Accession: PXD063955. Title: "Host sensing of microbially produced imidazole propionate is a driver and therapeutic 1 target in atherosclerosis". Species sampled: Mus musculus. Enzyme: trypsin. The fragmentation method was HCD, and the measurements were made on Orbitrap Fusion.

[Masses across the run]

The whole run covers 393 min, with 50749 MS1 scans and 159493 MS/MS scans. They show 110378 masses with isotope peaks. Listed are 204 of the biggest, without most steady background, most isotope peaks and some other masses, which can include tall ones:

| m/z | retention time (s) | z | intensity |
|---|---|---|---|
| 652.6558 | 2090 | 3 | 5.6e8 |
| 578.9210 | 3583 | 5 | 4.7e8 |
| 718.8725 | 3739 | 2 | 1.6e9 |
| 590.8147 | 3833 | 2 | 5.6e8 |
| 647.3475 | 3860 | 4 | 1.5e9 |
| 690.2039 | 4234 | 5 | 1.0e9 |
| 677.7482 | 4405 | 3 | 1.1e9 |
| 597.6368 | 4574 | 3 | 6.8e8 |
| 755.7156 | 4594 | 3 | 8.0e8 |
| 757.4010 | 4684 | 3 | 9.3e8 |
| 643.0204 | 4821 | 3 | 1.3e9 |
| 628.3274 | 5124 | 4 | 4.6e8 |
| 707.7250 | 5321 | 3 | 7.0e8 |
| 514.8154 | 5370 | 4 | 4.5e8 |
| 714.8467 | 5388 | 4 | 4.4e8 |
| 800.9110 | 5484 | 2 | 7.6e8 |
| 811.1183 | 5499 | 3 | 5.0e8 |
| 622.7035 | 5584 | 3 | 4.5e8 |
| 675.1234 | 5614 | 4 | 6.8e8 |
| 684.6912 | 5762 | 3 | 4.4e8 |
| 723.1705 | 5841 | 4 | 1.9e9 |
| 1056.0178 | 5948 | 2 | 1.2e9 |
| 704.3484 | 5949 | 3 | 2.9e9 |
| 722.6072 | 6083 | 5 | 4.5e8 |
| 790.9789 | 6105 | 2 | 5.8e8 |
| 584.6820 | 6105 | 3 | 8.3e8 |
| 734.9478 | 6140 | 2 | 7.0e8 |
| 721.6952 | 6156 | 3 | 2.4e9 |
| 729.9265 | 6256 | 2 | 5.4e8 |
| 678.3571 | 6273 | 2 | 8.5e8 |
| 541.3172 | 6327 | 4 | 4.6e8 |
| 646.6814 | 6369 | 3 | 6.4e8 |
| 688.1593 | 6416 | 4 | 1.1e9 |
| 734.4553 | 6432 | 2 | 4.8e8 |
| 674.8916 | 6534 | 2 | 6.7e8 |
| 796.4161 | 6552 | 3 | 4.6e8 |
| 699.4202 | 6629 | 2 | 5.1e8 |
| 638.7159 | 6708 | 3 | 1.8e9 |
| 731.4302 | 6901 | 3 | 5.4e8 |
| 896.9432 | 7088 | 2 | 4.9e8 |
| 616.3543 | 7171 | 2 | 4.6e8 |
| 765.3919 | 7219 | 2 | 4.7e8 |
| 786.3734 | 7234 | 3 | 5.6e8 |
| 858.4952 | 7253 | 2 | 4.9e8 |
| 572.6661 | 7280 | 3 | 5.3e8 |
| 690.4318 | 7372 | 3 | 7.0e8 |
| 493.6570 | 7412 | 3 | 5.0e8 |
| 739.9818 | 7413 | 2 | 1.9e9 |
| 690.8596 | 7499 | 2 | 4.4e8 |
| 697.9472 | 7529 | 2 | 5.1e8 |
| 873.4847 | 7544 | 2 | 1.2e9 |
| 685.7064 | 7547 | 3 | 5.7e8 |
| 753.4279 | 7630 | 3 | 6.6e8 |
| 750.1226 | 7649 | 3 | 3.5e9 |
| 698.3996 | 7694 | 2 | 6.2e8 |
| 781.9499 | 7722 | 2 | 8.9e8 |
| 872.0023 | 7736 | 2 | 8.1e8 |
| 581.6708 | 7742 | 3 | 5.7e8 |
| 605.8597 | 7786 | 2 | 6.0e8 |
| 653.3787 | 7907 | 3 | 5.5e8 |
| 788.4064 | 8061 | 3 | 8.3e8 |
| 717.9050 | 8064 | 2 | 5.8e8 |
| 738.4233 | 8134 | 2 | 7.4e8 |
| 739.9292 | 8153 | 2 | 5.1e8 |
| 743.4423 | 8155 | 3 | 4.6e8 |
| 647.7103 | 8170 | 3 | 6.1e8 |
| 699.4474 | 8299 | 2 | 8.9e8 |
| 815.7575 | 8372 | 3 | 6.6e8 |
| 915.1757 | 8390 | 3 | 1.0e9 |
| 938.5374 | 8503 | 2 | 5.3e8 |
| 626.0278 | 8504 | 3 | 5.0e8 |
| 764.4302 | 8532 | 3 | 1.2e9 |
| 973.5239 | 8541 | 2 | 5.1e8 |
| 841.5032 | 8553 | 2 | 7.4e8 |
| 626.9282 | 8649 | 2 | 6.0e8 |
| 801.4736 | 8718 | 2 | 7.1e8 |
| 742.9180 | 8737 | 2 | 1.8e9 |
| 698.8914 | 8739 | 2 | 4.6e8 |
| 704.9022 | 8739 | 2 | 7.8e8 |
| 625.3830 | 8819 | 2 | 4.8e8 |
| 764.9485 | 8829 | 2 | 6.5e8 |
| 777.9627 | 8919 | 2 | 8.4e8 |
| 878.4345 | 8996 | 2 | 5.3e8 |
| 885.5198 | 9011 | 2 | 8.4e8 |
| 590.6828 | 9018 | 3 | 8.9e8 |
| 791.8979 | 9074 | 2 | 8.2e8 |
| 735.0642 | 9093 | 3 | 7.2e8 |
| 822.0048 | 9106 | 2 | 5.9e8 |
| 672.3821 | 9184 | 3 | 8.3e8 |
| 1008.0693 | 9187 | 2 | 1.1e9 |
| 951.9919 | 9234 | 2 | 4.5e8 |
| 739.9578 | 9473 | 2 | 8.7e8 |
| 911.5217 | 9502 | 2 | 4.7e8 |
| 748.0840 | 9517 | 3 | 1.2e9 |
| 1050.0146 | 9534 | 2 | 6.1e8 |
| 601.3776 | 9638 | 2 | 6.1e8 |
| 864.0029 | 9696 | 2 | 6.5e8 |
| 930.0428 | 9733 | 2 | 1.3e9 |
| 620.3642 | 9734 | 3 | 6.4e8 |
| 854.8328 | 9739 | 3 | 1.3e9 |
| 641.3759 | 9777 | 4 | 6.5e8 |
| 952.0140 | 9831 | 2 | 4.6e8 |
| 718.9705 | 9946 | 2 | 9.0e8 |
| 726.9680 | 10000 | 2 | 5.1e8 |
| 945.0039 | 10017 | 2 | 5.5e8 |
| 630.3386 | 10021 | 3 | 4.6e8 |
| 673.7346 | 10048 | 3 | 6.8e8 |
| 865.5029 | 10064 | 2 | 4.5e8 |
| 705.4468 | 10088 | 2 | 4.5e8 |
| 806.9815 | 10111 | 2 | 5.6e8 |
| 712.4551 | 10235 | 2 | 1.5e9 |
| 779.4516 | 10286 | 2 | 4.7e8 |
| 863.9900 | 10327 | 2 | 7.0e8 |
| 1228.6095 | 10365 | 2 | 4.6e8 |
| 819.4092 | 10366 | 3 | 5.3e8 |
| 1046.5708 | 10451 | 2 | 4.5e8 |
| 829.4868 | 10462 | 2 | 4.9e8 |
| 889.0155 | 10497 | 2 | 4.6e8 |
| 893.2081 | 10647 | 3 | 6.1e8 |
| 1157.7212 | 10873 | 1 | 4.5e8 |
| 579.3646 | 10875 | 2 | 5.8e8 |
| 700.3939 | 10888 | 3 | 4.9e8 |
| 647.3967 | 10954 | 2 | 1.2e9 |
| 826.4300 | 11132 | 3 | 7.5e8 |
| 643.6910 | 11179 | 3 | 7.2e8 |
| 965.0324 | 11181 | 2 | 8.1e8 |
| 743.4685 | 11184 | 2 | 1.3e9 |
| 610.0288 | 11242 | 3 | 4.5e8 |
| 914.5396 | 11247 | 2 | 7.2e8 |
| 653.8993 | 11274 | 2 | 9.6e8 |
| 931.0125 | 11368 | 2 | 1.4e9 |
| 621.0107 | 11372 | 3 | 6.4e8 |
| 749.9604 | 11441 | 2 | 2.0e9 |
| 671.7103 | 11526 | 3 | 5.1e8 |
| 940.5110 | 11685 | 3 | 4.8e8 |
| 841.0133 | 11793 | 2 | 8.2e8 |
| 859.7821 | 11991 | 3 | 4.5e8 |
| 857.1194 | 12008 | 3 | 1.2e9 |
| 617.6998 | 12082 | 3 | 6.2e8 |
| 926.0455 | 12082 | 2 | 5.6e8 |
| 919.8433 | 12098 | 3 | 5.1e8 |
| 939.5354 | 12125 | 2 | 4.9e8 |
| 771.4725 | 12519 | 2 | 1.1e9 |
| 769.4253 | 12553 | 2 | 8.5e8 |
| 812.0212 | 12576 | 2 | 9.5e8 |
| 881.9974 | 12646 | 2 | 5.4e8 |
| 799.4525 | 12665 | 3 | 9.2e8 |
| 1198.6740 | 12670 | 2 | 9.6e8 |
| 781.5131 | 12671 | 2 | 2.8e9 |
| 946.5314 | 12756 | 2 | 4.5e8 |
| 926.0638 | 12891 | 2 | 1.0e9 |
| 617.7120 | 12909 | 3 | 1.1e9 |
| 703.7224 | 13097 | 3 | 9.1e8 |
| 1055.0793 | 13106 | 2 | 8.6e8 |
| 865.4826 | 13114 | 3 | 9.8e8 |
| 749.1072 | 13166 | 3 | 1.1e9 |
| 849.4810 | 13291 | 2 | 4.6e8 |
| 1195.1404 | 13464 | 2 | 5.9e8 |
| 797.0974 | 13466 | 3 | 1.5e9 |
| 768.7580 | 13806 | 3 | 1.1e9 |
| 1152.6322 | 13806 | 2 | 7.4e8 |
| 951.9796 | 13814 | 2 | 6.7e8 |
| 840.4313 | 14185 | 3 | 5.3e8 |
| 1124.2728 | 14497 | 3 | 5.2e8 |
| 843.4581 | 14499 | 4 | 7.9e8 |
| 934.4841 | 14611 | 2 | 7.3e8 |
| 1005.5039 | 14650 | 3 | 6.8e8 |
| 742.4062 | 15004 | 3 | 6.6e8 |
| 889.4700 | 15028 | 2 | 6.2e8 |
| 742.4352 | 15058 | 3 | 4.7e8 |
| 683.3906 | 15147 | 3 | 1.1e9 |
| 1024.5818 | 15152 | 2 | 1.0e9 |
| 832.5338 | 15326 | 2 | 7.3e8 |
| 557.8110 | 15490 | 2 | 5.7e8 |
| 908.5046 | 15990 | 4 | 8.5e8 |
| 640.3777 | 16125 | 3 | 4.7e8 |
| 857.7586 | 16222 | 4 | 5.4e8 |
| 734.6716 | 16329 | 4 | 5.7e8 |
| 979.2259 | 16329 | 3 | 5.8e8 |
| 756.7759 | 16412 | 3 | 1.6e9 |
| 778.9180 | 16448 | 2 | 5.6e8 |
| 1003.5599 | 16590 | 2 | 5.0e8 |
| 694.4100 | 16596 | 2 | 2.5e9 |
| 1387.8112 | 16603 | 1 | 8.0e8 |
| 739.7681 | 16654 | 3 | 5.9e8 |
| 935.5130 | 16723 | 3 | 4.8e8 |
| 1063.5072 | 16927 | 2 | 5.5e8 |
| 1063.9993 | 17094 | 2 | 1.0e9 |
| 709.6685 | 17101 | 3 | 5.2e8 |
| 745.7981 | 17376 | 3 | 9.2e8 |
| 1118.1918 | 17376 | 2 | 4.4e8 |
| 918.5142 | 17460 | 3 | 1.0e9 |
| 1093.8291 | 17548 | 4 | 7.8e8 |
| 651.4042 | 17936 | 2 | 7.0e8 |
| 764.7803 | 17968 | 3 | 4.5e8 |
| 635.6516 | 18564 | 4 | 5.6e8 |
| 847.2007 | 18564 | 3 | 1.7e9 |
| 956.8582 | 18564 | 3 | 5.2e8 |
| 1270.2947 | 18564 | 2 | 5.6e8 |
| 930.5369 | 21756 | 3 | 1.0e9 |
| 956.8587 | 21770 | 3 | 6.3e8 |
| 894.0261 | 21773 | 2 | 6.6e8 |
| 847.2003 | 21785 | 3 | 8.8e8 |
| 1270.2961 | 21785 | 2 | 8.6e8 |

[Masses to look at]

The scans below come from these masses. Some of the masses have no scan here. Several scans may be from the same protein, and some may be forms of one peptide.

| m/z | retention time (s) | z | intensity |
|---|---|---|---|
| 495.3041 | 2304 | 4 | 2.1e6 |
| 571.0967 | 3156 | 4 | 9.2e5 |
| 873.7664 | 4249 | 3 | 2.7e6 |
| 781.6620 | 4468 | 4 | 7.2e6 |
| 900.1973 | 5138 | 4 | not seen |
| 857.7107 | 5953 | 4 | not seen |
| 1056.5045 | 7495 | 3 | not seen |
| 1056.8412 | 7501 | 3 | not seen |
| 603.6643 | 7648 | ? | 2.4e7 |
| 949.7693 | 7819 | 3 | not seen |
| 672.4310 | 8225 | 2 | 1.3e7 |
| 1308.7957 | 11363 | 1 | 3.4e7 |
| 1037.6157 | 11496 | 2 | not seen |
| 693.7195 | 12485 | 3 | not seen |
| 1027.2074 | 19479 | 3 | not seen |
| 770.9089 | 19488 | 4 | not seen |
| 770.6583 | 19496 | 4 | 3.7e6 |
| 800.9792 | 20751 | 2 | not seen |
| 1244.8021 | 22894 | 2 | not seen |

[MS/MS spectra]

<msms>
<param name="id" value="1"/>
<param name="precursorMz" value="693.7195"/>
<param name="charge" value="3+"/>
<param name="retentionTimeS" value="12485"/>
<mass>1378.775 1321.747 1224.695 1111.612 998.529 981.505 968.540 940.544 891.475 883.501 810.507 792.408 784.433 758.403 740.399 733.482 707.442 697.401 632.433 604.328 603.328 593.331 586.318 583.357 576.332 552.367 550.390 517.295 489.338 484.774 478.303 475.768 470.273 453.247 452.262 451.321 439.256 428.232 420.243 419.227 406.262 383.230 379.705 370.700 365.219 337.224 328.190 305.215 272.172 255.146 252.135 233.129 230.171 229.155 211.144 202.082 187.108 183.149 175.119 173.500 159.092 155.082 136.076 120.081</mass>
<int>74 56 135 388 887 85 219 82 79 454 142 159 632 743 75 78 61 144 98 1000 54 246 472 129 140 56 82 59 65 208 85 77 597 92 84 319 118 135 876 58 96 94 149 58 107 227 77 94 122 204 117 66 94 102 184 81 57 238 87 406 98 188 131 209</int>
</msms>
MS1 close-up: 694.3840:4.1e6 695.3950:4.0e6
Putative peptide: [TMTpro]-DPSPGPLIDVSNIPTPR - 0.99
Interpreted peaks:
- y1, 175.119
- y2, 272.172
- y4, 470.273
- y5, 583.357
- y6, 697.401
- y7, 784.433
- y8, 883.501
- y9, 998.529
- y10, 1111.612
- y11, 1224.695
- y12, 1321.747
- y13, 1378.775
- b1, 420.243
- b2, 517.295
- b3, 604.328
- b5, 758.403
- b7, 968.540
- y2-NH3, 255.146
- y4-H2O, 452.262
- y4-NH3, 453.247
- y9-NH3, 981.505
- b3-H2O, 586.318
- a3, 576.332
- a7, 940.544
- int(PG), 155.082
- int(PL-CO), 183.149
- int(VS), 187.108
- int(SN), 202.082
- int(PL), 211.144
- int(PGP), 252.135
- int(IDV), 328.190
- int(PGPL), 365.219
- int(PLID), 439.256
- int(PGPLI), 478.303
- int(PGPLID), 593.331
- cleaved tag, 305.215

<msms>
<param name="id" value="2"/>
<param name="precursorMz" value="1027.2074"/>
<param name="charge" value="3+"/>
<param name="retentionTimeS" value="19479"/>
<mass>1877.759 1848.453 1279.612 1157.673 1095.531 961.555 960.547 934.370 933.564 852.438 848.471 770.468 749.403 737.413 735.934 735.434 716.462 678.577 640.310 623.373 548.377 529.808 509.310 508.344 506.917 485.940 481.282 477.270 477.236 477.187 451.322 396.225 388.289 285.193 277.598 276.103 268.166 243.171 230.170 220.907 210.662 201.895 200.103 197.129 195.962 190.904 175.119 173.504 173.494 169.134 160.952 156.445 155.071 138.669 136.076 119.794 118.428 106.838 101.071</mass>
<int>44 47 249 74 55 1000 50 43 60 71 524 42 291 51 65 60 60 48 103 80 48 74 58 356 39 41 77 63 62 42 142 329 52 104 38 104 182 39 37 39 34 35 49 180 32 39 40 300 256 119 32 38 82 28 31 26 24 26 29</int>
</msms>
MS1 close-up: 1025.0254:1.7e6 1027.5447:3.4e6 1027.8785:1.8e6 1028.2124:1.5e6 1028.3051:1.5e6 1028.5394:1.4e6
Putative peptide: [TMTpro]-ESLDVIPVAQLLSMPSDQDNN[Deamidated]GK[TMTpro] - 0.99
Interpreted peaks:
- y1, 451.322
- y2, 508.344
- y3, 623.373
- y4, 737.413
- y5, 852.438
- y7, 1095.531
- y9, 1279.612
- y9++, 640.310
- b4, 749.403
- b5, 848.471
- b6, 961.555
- b8, 1157.673
- a6, 933.564
- int(PV-CO), 169.134
- int(PV), 197.129
- int(AQ), 200.103
- int(PVA), 268.166
- int(PVAQ), 396.225
- int(PVAQL), 509.310
- imm(Q), 101.071

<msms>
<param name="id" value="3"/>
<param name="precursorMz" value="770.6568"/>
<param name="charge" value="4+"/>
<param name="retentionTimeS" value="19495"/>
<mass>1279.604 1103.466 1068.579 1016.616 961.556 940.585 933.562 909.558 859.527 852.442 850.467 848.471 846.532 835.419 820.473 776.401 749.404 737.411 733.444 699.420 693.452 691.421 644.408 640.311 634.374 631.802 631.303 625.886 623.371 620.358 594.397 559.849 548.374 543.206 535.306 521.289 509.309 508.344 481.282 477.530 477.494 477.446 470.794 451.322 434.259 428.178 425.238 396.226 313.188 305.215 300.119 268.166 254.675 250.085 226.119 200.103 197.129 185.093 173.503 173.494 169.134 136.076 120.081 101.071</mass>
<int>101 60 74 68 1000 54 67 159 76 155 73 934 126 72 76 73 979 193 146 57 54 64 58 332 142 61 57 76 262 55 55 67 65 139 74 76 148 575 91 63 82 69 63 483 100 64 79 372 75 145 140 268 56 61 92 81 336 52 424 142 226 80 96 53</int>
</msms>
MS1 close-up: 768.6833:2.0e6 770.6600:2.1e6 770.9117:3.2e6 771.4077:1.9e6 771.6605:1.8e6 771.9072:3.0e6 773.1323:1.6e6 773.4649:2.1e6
Same neutral mass as scan 2, in a different charge state and at about the same time. Recurring here: scan 2's b6, y1, y2, y3, y4, y5, y9 and y9++.
Putative peptide: [TMTpro]-ESLDVIPVAQLLSMPSDQDNN[Deamidated]GK[TMTpro] - 0.99
Interpreted peaks:
- y1, 451.322
- y2, 508.344
- y2++, 254.675
- y3, 623.371
- y4, 737.411
- y5, 852.442
- y9, 1279.604
- y9++, 640.311
- b1, 434.259
- b2, 521.289
- b3, 634.374
- b4, 749.404
- b5, 848.471
- b6, 961.556
- y5-NH3, 835.419
- y9-H2O++, 631.303
- y9-NH3++, 631.802
- a5, 820.473
- a6, 933.562
- int(PV-CO), 169.134
- int(PS), 185.093
- int(PV), 197.129
- int(AQ), 200.103
- int(PVA), 268.166
- int(PSD), 300.119
- int(AQL), 313.188
- int(PVAQ), 396.226
- int(DVIP), 425.238
- int(PSDQ), 428.178
- int(PVAQL), 509.309
- int(PSDQD), 543.206
- imm(Q), 101.071
- cleaved tag, 305.215

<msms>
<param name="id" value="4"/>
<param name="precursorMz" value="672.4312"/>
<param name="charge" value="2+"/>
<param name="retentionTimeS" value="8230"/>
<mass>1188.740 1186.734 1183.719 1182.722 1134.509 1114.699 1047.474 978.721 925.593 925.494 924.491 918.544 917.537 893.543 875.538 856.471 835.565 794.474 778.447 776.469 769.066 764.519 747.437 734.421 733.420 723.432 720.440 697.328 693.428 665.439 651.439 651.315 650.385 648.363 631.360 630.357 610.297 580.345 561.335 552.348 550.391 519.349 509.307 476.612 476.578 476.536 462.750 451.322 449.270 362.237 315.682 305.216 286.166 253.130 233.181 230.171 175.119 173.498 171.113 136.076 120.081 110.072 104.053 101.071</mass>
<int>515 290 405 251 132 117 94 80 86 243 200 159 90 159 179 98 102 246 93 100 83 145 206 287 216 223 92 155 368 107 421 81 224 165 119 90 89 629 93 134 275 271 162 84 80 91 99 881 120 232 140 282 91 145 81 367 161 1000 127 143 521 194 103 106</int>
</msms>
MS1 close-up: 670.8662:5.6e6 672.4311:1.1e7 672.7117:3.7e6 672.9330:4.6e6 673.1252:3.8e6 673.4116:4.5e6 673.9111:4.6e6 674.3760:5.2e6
Putative peptide: [TMTpro]-GFAITVK[TMTpro] - 0.99
Interpreted peaks:
- y1, 451.322
- y2, 550.391
- y3, 651.439
- y4, 764.519
- y5, 835.565
- b1, 362.237
- b2, 509.307
- b3, 580.345
- b4, 693.428
- b5, 794.474
- b6, 893.543
- b5-H2O, 776.469
- b6-H2O, 875.538
- a3, 552.348
- imm(F), 120.081
- cleaved tag, 305.216
Probably co-isolated: [TMTpro]-AGQSVIGLQMGTNK[TMTpro] [z=3] - b3 561.335, b4 648.363, y4 723.432, b5 747.437, b7 917.537

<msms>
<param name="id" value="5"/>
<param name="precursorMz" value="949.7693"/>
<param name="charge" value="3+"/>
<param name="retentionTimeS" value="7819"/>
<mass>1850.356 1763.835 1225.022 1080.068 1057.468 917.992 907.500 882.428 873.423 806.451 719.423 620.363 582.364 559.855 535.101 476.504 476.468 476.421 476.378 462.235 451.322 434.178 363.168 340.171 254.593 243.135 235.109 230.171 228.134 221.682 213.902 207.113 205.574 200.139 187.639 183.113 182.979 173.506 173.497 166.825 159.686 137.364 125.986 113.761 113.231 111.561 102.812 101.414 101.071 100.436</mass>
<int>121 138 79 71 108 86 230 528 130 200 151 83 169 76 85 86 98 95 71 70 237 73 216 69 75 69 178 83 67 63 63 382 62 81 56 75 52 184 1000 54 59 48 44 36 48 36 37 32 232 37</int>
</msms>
Putative peptide: SFQVSDEQYPDATDEDLTSHMK[TMTpro] - 0.90
Interpreted peaks:
- y1, 451.322
- y2, 582.364
- y3, 719.423
- y4, 806.451
- y5, 907.500
- y13, 1763.835
- y13++, 882.428
- b2, 235.109
- b3, 363.168
- b4, 462.235
- y13-H2O++, 873.423
- a2, 207.113
- int(QV-CO), 200.139
- int(QV), 228.134
- imm(Q), 101.071

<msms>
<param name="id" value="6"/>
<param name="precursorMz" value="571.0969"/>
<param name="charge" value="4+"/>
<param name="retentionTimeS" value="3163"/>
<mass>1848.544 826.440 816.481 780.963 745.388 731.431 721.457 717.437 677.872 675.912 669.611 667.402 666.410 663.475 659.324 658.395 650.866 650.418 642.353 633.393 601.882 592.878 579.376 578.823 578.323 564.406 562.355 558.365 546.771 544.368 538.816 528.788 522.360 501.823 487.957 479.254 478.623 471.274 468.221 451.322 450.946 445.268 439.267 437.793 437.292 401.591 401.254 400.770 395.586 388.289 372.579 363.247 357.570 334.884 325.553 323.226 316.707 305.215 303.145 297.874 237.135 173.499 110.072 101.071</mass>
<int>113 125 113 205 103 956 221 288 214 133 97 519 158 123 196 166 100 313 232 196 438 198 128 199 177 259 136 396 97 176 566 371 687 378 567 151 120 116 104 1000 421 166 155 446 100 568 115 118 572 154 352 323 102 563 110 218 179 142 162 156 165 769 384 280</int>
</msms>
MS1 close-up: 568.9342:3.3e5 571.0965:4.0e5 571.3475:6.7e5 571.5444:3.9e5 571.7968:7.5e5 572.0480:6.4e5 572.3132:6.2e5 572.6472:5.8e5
Putative peptide: [TMTpro]-K[TMTpro]HQISMQVAQAK[TMTpro] - 0.99
Interpreted peaks:
- y1, 451.322
- y2, 522.360
- y3, 650.418
- y4, 721.457
- b2++, 437.793
- b3++, 501.823
- b3+++, 334.884
- b4++, 558.365
- b4+++, 372.579
- b5++, 601.882
- b5+++, 401.591
- b6++, 667.402
- b6+++, 445.268
- b7++, 731.431
- b7+++, 487.957
- b8++, 780.963
- b9++, 816.481
- y3-NH3, 633.393
- b5-H2O++, 592.878
- b6-H2O++, 658.395
- imm(Q), 101.071
- imm(H), 110.072
- cleaved tag, 305.215

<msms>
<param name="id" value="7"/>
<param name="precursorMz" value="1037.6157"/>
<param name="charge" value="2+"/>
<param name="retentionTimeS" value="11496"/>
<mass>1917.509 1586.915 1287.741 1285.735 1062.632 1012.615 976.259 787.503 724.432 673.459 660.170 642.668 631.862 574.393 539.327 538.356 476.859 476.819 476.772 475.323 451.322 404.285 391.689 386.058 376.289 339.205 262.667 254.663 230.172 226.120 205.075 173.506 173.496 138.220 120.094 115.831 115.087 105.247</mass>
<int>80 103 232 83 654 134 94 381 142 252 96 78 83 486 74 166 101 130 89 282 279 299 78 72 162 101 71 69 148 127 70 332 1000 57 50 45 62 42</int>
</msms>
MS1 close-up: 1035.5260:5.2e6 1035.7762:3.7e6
Putative peptide: [TMTpro]-VAVVNPQPQLWSK[TMTpro] - 0.99
Interpreted peaks:
- y1, 451.322
- y2, 538.356
- y3, 724.432
- y6, 1062.632
- y8, 1287.741
- b1, 404.285
- b2, 475.323
- b3, 574.393
- b4, 673.459
- b5, 787.503
- b7, 1012.615
- a1, 376.289
- int(PQ), 226.120
- int(PQL), 339.205

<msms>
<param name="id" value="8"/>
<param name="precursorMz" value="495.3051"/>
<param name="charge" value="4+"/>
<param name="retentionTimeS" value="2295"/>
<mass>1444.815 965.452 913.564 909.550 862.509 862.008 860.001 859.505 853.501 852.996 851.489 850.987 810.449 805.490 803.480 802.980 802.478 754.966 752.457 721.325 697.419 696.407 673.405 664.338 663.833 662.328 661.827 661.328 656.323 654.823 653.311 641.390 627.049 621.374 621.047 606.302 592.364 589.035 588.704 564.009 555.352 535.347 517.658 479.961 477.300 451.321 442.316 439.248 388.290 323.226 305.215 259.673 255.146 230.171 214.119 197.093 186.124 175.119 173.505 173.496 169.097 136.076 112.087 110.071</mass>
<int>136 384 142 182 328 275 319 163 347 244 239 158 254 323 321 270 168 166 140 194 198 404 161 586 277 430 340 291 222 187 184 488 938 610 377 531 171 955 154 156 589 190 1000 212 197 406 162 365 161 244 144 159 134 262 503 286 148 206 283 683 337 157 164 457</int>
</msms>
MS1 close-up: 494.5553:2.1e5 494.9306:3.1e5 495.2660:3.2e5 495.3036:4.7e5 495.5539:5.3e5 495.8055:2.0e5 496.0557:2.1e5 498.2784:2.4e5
Putative peptide: none found

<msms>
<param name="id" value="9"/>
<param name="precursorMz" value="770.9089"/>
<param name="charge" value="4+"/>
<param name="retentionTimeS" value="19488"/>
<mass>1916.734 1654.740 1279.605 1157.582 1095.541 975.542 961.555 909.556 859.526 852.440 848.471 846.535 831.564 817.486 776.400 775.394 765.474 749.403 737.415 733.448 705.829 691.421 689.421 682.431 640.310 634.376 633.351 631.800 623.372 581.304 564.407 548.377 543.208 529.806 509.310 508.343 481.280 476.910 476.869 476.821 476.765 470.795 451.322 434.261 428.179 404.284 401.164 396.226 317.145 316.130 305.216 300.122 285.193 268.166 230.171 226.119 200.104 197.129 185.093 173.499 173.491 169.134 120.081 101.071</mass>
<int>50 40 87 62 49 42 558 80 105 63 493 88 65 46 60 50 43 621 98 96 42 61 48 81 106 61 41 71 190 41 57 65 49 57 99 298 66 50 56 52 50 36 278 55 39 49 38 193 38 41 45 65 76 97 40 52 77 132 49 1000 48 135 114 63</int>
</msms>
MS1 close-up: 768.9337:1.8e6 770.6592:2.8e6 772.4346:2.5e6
Putative peptide: [TMTpro]-ESLDVIPVAQLLSMPSDQDNN[Deamidated]GK[TMTpro] as its M+1 isotope - 0.90
Interpreted peaks:
- y1, 451.322
- y2, 508.343
- y3, 623.372
- y4, 737.415
- y5, 852.440
- y9, 1279.605
- y9++, 640.310
- y10++, 705.829
- b1, 434.261
- b3, 634.376
- b4, 749.403
- b5, 848.471
- b6, 961.555
- y9-NH3++, 631.800
- int(PV-CO), 169.134
- int(PS), 185.093
- int(PV), 197.129
- int(AQ), 200.104
- int(PVA), 268.166
- int(PSD), 300.122
- int(PVAQ), 396.226
- int(PSDQ), 428.179
- int(PVAQL), 509.310
- int(PSDQD), 543.208
- imm(Q), 101.071
- cleaved tag, 305.216

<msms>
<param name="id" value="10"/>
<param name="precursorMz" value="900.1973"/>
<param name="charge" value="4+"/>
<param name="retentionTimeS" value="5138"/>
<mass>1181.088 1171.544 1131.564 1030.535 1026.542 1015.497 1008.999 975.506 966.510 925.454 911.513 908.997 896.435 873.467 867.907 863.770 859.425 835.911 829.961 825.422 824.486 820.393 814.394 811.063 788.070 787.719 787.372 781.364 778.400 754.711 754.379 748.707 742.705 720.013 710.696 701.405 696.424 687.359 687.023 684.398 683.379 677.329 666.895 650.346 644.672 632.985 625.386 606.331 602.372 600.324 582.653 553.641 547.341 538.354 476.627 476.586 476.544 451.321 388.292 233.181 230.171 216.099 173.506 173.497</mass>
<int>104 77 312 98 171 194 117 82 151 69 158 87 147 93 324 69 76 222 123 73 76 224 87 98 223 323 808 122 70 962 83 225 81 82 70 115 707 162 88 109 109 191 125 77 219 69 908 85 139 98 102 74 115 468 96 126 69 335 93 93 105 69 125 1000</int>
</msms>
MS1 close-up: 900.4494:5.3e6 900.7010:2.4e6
Putative peptide: [TMTpro]-LEHSK[TMTpro]ES[Phospho]QESADQSDVIDSQASSK[TMTpro] - 0.95
Interpreted peaks:
- y1, 451.321
- y2, 538.354
- y3, 625.386
- y4, 696.424
- y5, 824.486
- y6, 911.513
- y7, 1026.542
- b2, 547.341
- b3, 684.398
- b5++, 602.372
- b6++, 666.895
- b12++, 1015.497
- b12+++, 677.329
- b13+++, 720.013
- b15+++, 787.372
- b16+++, 820.393
- b18+++, 896.435
- b7-H3PO4++, 701.405
- b9-H3PO4++, 829.961
- b10-H3PO4++, 873.467
- b11-H3PO4++, 908.997
- b12-H3PO4++, 966.510
- b13-H3PO4++, 1030.535
- b15-H3PO4++, 1131.564
- b15-H2O++, 1171.544
- b16-H3PO4++, 1181.088
- int(QS), 216.099

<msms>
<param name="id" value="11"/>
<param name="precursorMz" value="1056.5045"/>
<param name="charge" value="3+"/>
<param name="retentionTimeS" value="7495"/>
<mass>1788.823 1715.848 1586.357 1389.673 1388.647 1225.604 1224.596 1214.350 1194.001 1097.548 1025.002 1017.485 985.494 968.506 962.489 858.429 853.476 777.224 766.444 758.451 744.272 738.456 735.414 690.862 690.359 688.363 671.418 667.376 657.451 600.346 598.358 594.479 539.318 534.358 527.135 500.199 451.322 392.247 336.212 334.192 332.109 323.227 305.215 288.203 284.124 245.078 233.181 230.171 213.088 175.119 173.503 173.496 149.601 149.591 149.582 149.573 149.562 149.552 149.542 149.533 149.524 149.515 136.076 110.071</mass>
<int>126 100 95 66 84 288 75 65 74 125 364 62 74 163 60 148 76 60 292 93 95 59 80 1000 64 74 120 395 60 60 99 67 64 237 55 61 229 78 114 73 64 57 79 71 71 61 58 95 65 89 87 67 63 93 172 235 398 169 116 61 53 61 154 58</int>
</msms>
Putative peptide: [TMTpro]-SFQVSDEQYPDATDEDLTSHM[Oxidation]K[TMTpro] - 0.99
Interpreted peaks:
- y1, 451.322
- y2, 598.358
- y3, 735.414
- b1, 392.247
- b2, 539.318
- b3, 667.376
- b4, 766.444
- b5, 853.476
- b6, 968.506
- b7, 1097.548
- b8, 1225.604
- y2-CH4SO, 534.358
- y3-CH4SO, 671.418
- y4-CH4SO, 758.451
- y13-CH4SO, 1715.848
- int(PDA), 284.124
- int(SDE), 332.109
- int(PDATD), 500.199
- imm(H), 110.071
- imm(Y), 136.076
- cleaved tag, 305.215

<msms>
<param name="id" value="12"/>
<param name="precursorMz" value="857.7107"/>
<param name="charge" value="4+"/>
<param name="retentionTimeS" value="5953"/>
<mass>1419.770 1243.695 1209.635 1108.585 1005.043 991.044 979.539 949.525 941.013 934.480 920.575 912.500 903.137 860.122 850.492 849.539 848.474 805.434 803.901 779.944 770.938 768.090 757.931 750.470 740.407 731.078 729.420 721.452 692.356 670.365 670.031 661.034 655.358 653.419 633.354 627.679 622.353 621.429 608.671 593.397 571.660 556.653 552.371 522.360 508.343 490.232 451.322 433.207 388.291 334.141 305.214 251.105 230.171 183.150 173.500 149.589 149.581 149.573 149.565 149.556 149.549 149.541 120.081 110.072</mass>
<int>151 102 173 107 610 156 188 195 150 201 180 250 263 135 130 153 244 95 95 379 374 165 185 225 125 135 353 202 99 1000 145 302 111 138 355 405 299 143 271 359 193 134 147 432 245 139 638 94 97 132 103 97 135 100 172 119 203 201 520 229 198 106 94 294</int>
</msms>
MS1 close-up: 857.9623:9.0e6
Putative peptide: [TMTpro]-VTRPQELDLTTHQGQPITEEEQAAK[TMTpro] - 0.99
Interpreted peaks:
- y1, 451.322
- y2, 522.360
- y3, 593.397
- y4, 721.452
- y5, 850.492
- y6, 979.539
- y7, 1108.585
- y8, 1209.635
- y10, 1419.770
- b8, 1243.695
- b8++, 622.353
- b10++, 729.420
- b11++, 779.944
- b12++, 848.474
- b13++, 912.500
- b13+++, 608.671
- b14++, 941.013
- b14+++, 627.679
- b15++, 1005.043
- b15+++, 670.365
- b17+++, 740.407
- b20+++, 860.122
- b21+++, 903.137
- b11-H2O++, 770.938
- imm(H), 110.072
- cleaved tag, 305.214

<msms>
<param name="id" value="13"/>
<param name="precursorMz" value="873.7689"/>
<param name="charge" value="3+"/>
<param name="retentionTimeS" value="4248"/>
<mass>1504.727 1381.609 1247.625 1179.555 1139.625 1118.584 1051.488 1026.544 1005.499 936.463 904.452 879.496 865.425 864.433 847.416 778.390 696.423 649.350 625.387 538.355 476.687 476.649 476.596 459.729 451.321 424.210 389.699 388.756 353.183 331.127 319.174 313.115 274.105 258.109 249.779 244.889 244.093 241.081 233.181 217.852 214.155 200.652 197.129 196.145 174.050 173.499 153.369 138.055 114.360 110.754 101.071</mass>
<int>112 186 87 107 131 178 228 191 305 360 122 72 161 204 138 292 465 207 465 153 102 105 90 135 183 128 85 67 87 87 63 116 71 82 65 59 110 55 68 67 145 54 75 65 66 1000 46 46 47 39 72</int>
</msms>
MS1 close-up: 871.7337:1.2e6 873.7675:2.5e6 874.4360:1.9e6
Compared with scan 10, the neutral mass is about 978.48 Da lighter. Shared peaks include that scan's y1, y2, y3, y4 and y7.
Putative peptide: [TMTpro]-ESQESADQSDVIDSQASSK[TMTpro] - 0.99
Interpreted peaks:
- y1, 451.321
- y2, 538.355
- y3, 625.387
- y4, 696.423
- y7, 1026.544
- y8, 1139.625
- b3, 649.350
- b4, 778.390
- b5, 865.425
- b6, 936.463
- b7, 1051.488
- b8, 1179.555
- b10, 1381.609
- b5-H2O, 847.416
- int(DQ), 244.093
- int(QE), 258.109
- int(SAD), 274.105
- int(DQS-H2O), 313.115
- int(DQS), 331.127
- imm(Q), 101.071

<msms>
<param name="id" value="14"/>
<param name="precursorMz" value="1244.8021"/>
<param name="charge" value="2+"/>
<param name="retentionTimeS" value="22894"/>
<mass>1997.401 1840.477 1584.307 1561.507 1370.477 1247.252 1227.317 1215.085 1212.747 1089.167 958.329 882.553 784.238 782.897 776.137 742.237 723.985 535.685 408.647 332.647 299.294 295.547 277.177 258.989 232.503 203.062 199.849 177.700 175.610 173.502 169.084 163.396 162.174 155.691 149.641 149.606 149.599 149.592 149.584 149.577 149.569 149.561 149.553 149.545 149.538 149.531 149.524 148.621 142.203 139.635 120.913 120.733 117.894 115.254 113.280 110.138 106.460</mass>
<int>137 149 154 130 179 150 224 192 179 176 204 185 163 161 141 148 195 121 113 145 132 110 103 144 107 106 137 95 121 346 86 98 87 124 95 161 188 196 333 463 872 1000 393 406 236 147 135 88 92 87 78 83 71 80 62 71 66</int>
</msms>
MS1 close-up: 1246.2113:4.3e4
Putative peptide: no confident match

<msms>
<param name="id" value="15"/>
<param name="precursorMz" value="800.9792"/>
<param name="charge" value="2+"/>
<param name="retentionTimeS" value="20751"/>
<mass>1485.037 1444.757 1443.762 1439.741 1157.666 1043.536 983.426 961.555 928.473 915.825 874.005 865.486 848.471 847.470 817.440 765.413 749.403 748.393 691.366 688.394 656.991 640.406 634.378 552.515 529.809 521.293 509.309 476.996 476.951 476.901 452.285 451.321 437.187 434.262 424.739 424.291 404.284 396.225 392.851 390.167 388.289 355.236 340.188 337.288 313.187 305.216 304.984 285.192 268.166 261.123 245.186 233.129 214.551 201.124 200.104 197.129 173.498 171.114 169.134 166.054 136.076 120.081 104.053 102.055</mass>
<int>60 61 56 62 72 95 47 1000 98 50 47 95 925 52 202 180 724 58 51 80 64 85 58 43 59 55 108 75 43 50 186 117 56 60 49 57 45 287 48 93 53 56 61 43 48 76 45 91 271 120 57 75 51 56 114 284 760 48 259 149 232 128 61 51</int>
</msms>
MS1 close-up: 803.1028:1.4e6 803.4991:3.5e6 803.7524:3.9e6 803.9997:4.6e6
Compared with scan 3, the neutral mass is about 1478.65 Da lighter. The peaks in common include scan 3's b1, b2, b3, b4, b5 and b6.
Putative peptide: [TMTpro]-ESLDVIPVAQLL - 0.99
Interpreted peaks:
- y2, 245.186
- y6, 640.406
- b1, 434.262
- b2, 521.293
- b3, 634.378
- b4, 749.403
- b5, 848.471
- b6, 961.555
- b8, 1157.666
- y3-H2O, 355.236
- int(PVA), 268.166
- int(AQL), 313.187
- int(PVAQ), 396.225
- int(PVAQL), 509.309
- imm(E), 102.055
- cleaved tag, 305.216

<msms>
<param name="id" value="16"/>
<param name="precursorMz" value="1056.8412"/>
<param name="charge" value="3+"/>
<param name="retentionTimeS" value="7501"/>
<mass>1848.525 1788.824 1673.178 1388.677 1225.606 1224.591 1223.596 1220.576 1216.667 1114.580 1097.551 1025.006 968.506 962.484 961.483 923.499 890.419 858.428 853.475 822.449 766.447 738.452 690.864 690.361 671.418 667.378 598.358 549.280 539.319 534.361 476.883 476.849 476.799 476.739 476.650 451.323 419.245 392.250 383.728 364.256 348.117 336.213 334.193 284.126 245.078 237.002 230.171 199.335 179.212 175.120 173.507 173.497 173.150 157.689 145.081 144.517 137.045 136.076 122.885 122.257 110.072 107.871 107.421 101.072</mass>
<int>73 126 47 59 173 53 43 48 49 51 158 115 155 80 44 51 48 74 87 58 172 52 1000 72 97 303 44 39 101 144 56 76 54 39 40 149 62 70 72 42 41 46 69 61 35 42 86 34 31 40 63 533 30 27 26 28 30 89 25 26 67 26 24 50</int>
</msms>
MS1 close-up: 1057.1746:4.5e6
Putative peptide: [TMTpro]-SFQVSDEQYPDATDEDLTSHM[Oxidation]K[TMTpro] as its M+1 isotope - 0.99
Interpreted peaks:
- y1, 451.323
- y2, 598.358
- y4, 822.449
- y5, 923.499
- b1, 392.250
- b2, 539.319
- b3, 667.378
- b4, 766.447
- b5, 853.475
- b6, 968.506
- b7, 1097.551
- b8, 1225.606
- b9, 1388.677
- y2-CH4SO, 534.361
- y3-CH4SO, 671.418
- a1, 364.256
- a4, 738.452
- int(PDA), 284.126
- imm(Q), 101.072
- imm(H), 110.072
- imm(Y), 136.076

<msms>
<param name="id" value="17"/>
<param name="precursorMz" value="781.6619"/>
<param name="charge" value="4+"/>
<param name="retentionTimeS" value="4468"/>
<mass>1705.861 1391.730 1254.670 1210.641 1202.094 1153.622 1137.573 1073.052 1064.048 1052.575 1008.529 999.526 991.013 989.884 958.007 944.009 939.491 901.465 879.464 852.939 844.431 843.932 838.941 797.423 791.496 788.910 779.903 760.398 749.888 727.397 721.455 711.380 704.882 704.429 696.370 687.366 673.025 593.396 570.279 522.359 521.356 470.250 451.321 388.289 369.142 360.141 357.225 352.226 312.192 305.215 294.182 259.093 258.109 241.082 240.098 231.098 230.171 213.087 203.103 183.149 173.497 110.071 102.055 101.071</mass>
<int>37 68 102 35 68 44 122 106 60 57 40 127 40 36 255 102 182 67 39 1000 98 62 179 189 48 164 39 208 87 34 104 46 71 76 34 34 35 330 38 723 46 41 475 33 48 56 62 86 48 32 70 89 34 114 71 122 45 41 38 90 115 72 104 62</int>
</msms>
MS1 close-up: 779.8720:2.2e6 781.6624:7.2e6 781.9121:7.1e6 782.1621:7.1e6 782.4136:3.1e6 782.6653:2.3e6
Against scan 12, this peptide measures about 304.20 Da lighter. The peaks in common include that scan's y1, y2, y3 and y4. Moved by the same mass, divided by the ion's charge: that scan's b8 to 939.491, b8++ to 470.250, b12++ to 696.370, b13++ to 760.398, b14++ to 788.910.
Putative peptide: VTRPQELDLTTHQGQPITEEEQAAK[TMTpro] - 0.99
Interpreted peaks:
- y1, 451.321
- y2, 522.359
- y3, 593.396
- y4, 721.455
- b3, 357.225
- b6, 711.380
- b8, 939.491
- b8++, 470.250
- b9, 1052.575
- b10, 1153.622
- b11, 1254.670
- b12, 1391.730
- b12++, 696.370
- b13++, 760.398
- b14++, 788.910
- b15++, 852.939
- b16++, 901.465
- b17++, 958.007
- b18++, 1008.529
- b19++, 1073.052
- b20++, 1137.573
- b21++, 1202.094
- y4-NH3, 704.429
- b12-H2O++, 687.366
- b14-H2O++, 779.903
- b15-H2O++, 843.932
- b18-H2O++, 999.526
- b19-H2O++, 1064.048
- int(TT), 203.103
- int(TE-H2O), 213.087
- int(TE), 231.098
- int(QE-H2O), 240.098
- int(EE-H2O), 241.082
- int(QE), 258.109
- int(EE), 259.093
- int(PIT-H2O), 294.182
- int(PIT), 312.192
- int(TEE), 360.141
- int(PITEE), 570.279
- imm(Q), 101.071
- imm(E), 102.055
- imm(H), 110.071
- cleaved tag, 305.215
- b15-H2O++ iso1, 844.431

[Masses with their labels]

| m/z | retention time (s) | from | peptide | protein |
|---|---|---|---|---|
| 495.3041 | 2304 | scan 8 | unknown | - |
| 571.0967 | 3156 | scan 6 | [TMTpro]-K[TMTpro]HQISMQVAQAK[TMTpro] | Agpat4 |
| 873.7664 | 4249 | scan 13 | [TMTpro]-ESQESADQSDVIDSQASSK[TMTpro] | Spp1 |
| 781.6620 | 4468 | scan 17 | VTRPQELDLTTHQGQPITEEEQAAK[TMTpro] | Raph1 |
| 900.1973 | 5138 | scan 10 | [TMTpro]-LEHSK[TMTpro]ES[Phospho]QESADQSDVIDSQASSK[TMTpro] | Spp1 |
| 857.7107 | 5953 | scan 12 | [TMTpro]-VTRPQELDLTTHQGQPITEEEQAAK[TMTpro] | Raph1 |
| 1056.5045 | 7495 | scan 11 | [TMTpro]-SFQVSDEQYPDATDEDLTSHM[Oxidation]K[TMTpro] | Spp1 |
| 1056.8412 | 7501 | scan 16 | [TMTpro]-SFQVSDEQYPDATDEDLTSHM[Oxidation]K[TMTpro] as its M+1 isotope | Spp1 |
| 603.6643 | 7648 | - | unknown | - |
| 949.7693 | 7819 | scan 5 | SFQVSDEQYPDATDEDLTSHMK[TMTpro] | Spp1 |
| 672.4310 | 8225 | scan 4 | [TMTpro]-GFAITVK[TMTpro] | Agpat4 |
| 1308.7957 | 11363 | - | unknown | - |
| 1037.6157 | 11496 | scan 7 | [TMTpro]-VAVVNPQPQLWSK[TMTpro] | Raph1 |
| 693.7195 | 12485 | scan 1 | [TMTpro]-DPSPGPLIDVSNIPTPR | Exoc4 |
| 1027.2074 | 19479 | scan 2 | [TMTpro]-ESLDVIPVAQLLSMPSDQDNN[Deamidated]GK[TMTpro] | Spp1 |
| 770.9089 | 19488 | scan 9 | [TMTpro]-ESLDVIPVAQLLSMPSDQDNN[Deamidated]GK[TMTpro] as its M+1 isotope | Spp1 |
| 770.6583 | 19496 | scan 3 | [TMTpro]-ESLDVIPVAQLLSMPSDQDNN[Deamidated]GK[TMTpro] | Spp1 |
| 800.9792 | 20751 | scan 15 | [TMTpro]-ESLDVIPVAQLL | Spp1 |
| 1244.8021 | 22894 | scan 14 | unknown | - |

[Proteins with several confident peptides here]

- Scans 2, 3, 5, 9, 10, 11, 13, 15 and 16: 5 peptides of Osteopontin (Spp1, P10923). These scans cover residues 158-179, 185-207 and 225-248 of its 294 residues.
- Scans 4 and 6: 2 peptides of 1-acyl-sn-glycerol-3-phosphate acyltransferase delta (Agpat4, Q8K4X7). These scans cover residues 184-195 and 210-216 of its 378 residues.
- Scans 7, 12 and 17: 2 peptides of Ras association (RalGDS/AF-6) and pleckstrin homology domains 1 (Raph1, F2Z3U3). These scans cover residues 227-251 and 1116-1128 of its 1266 residues.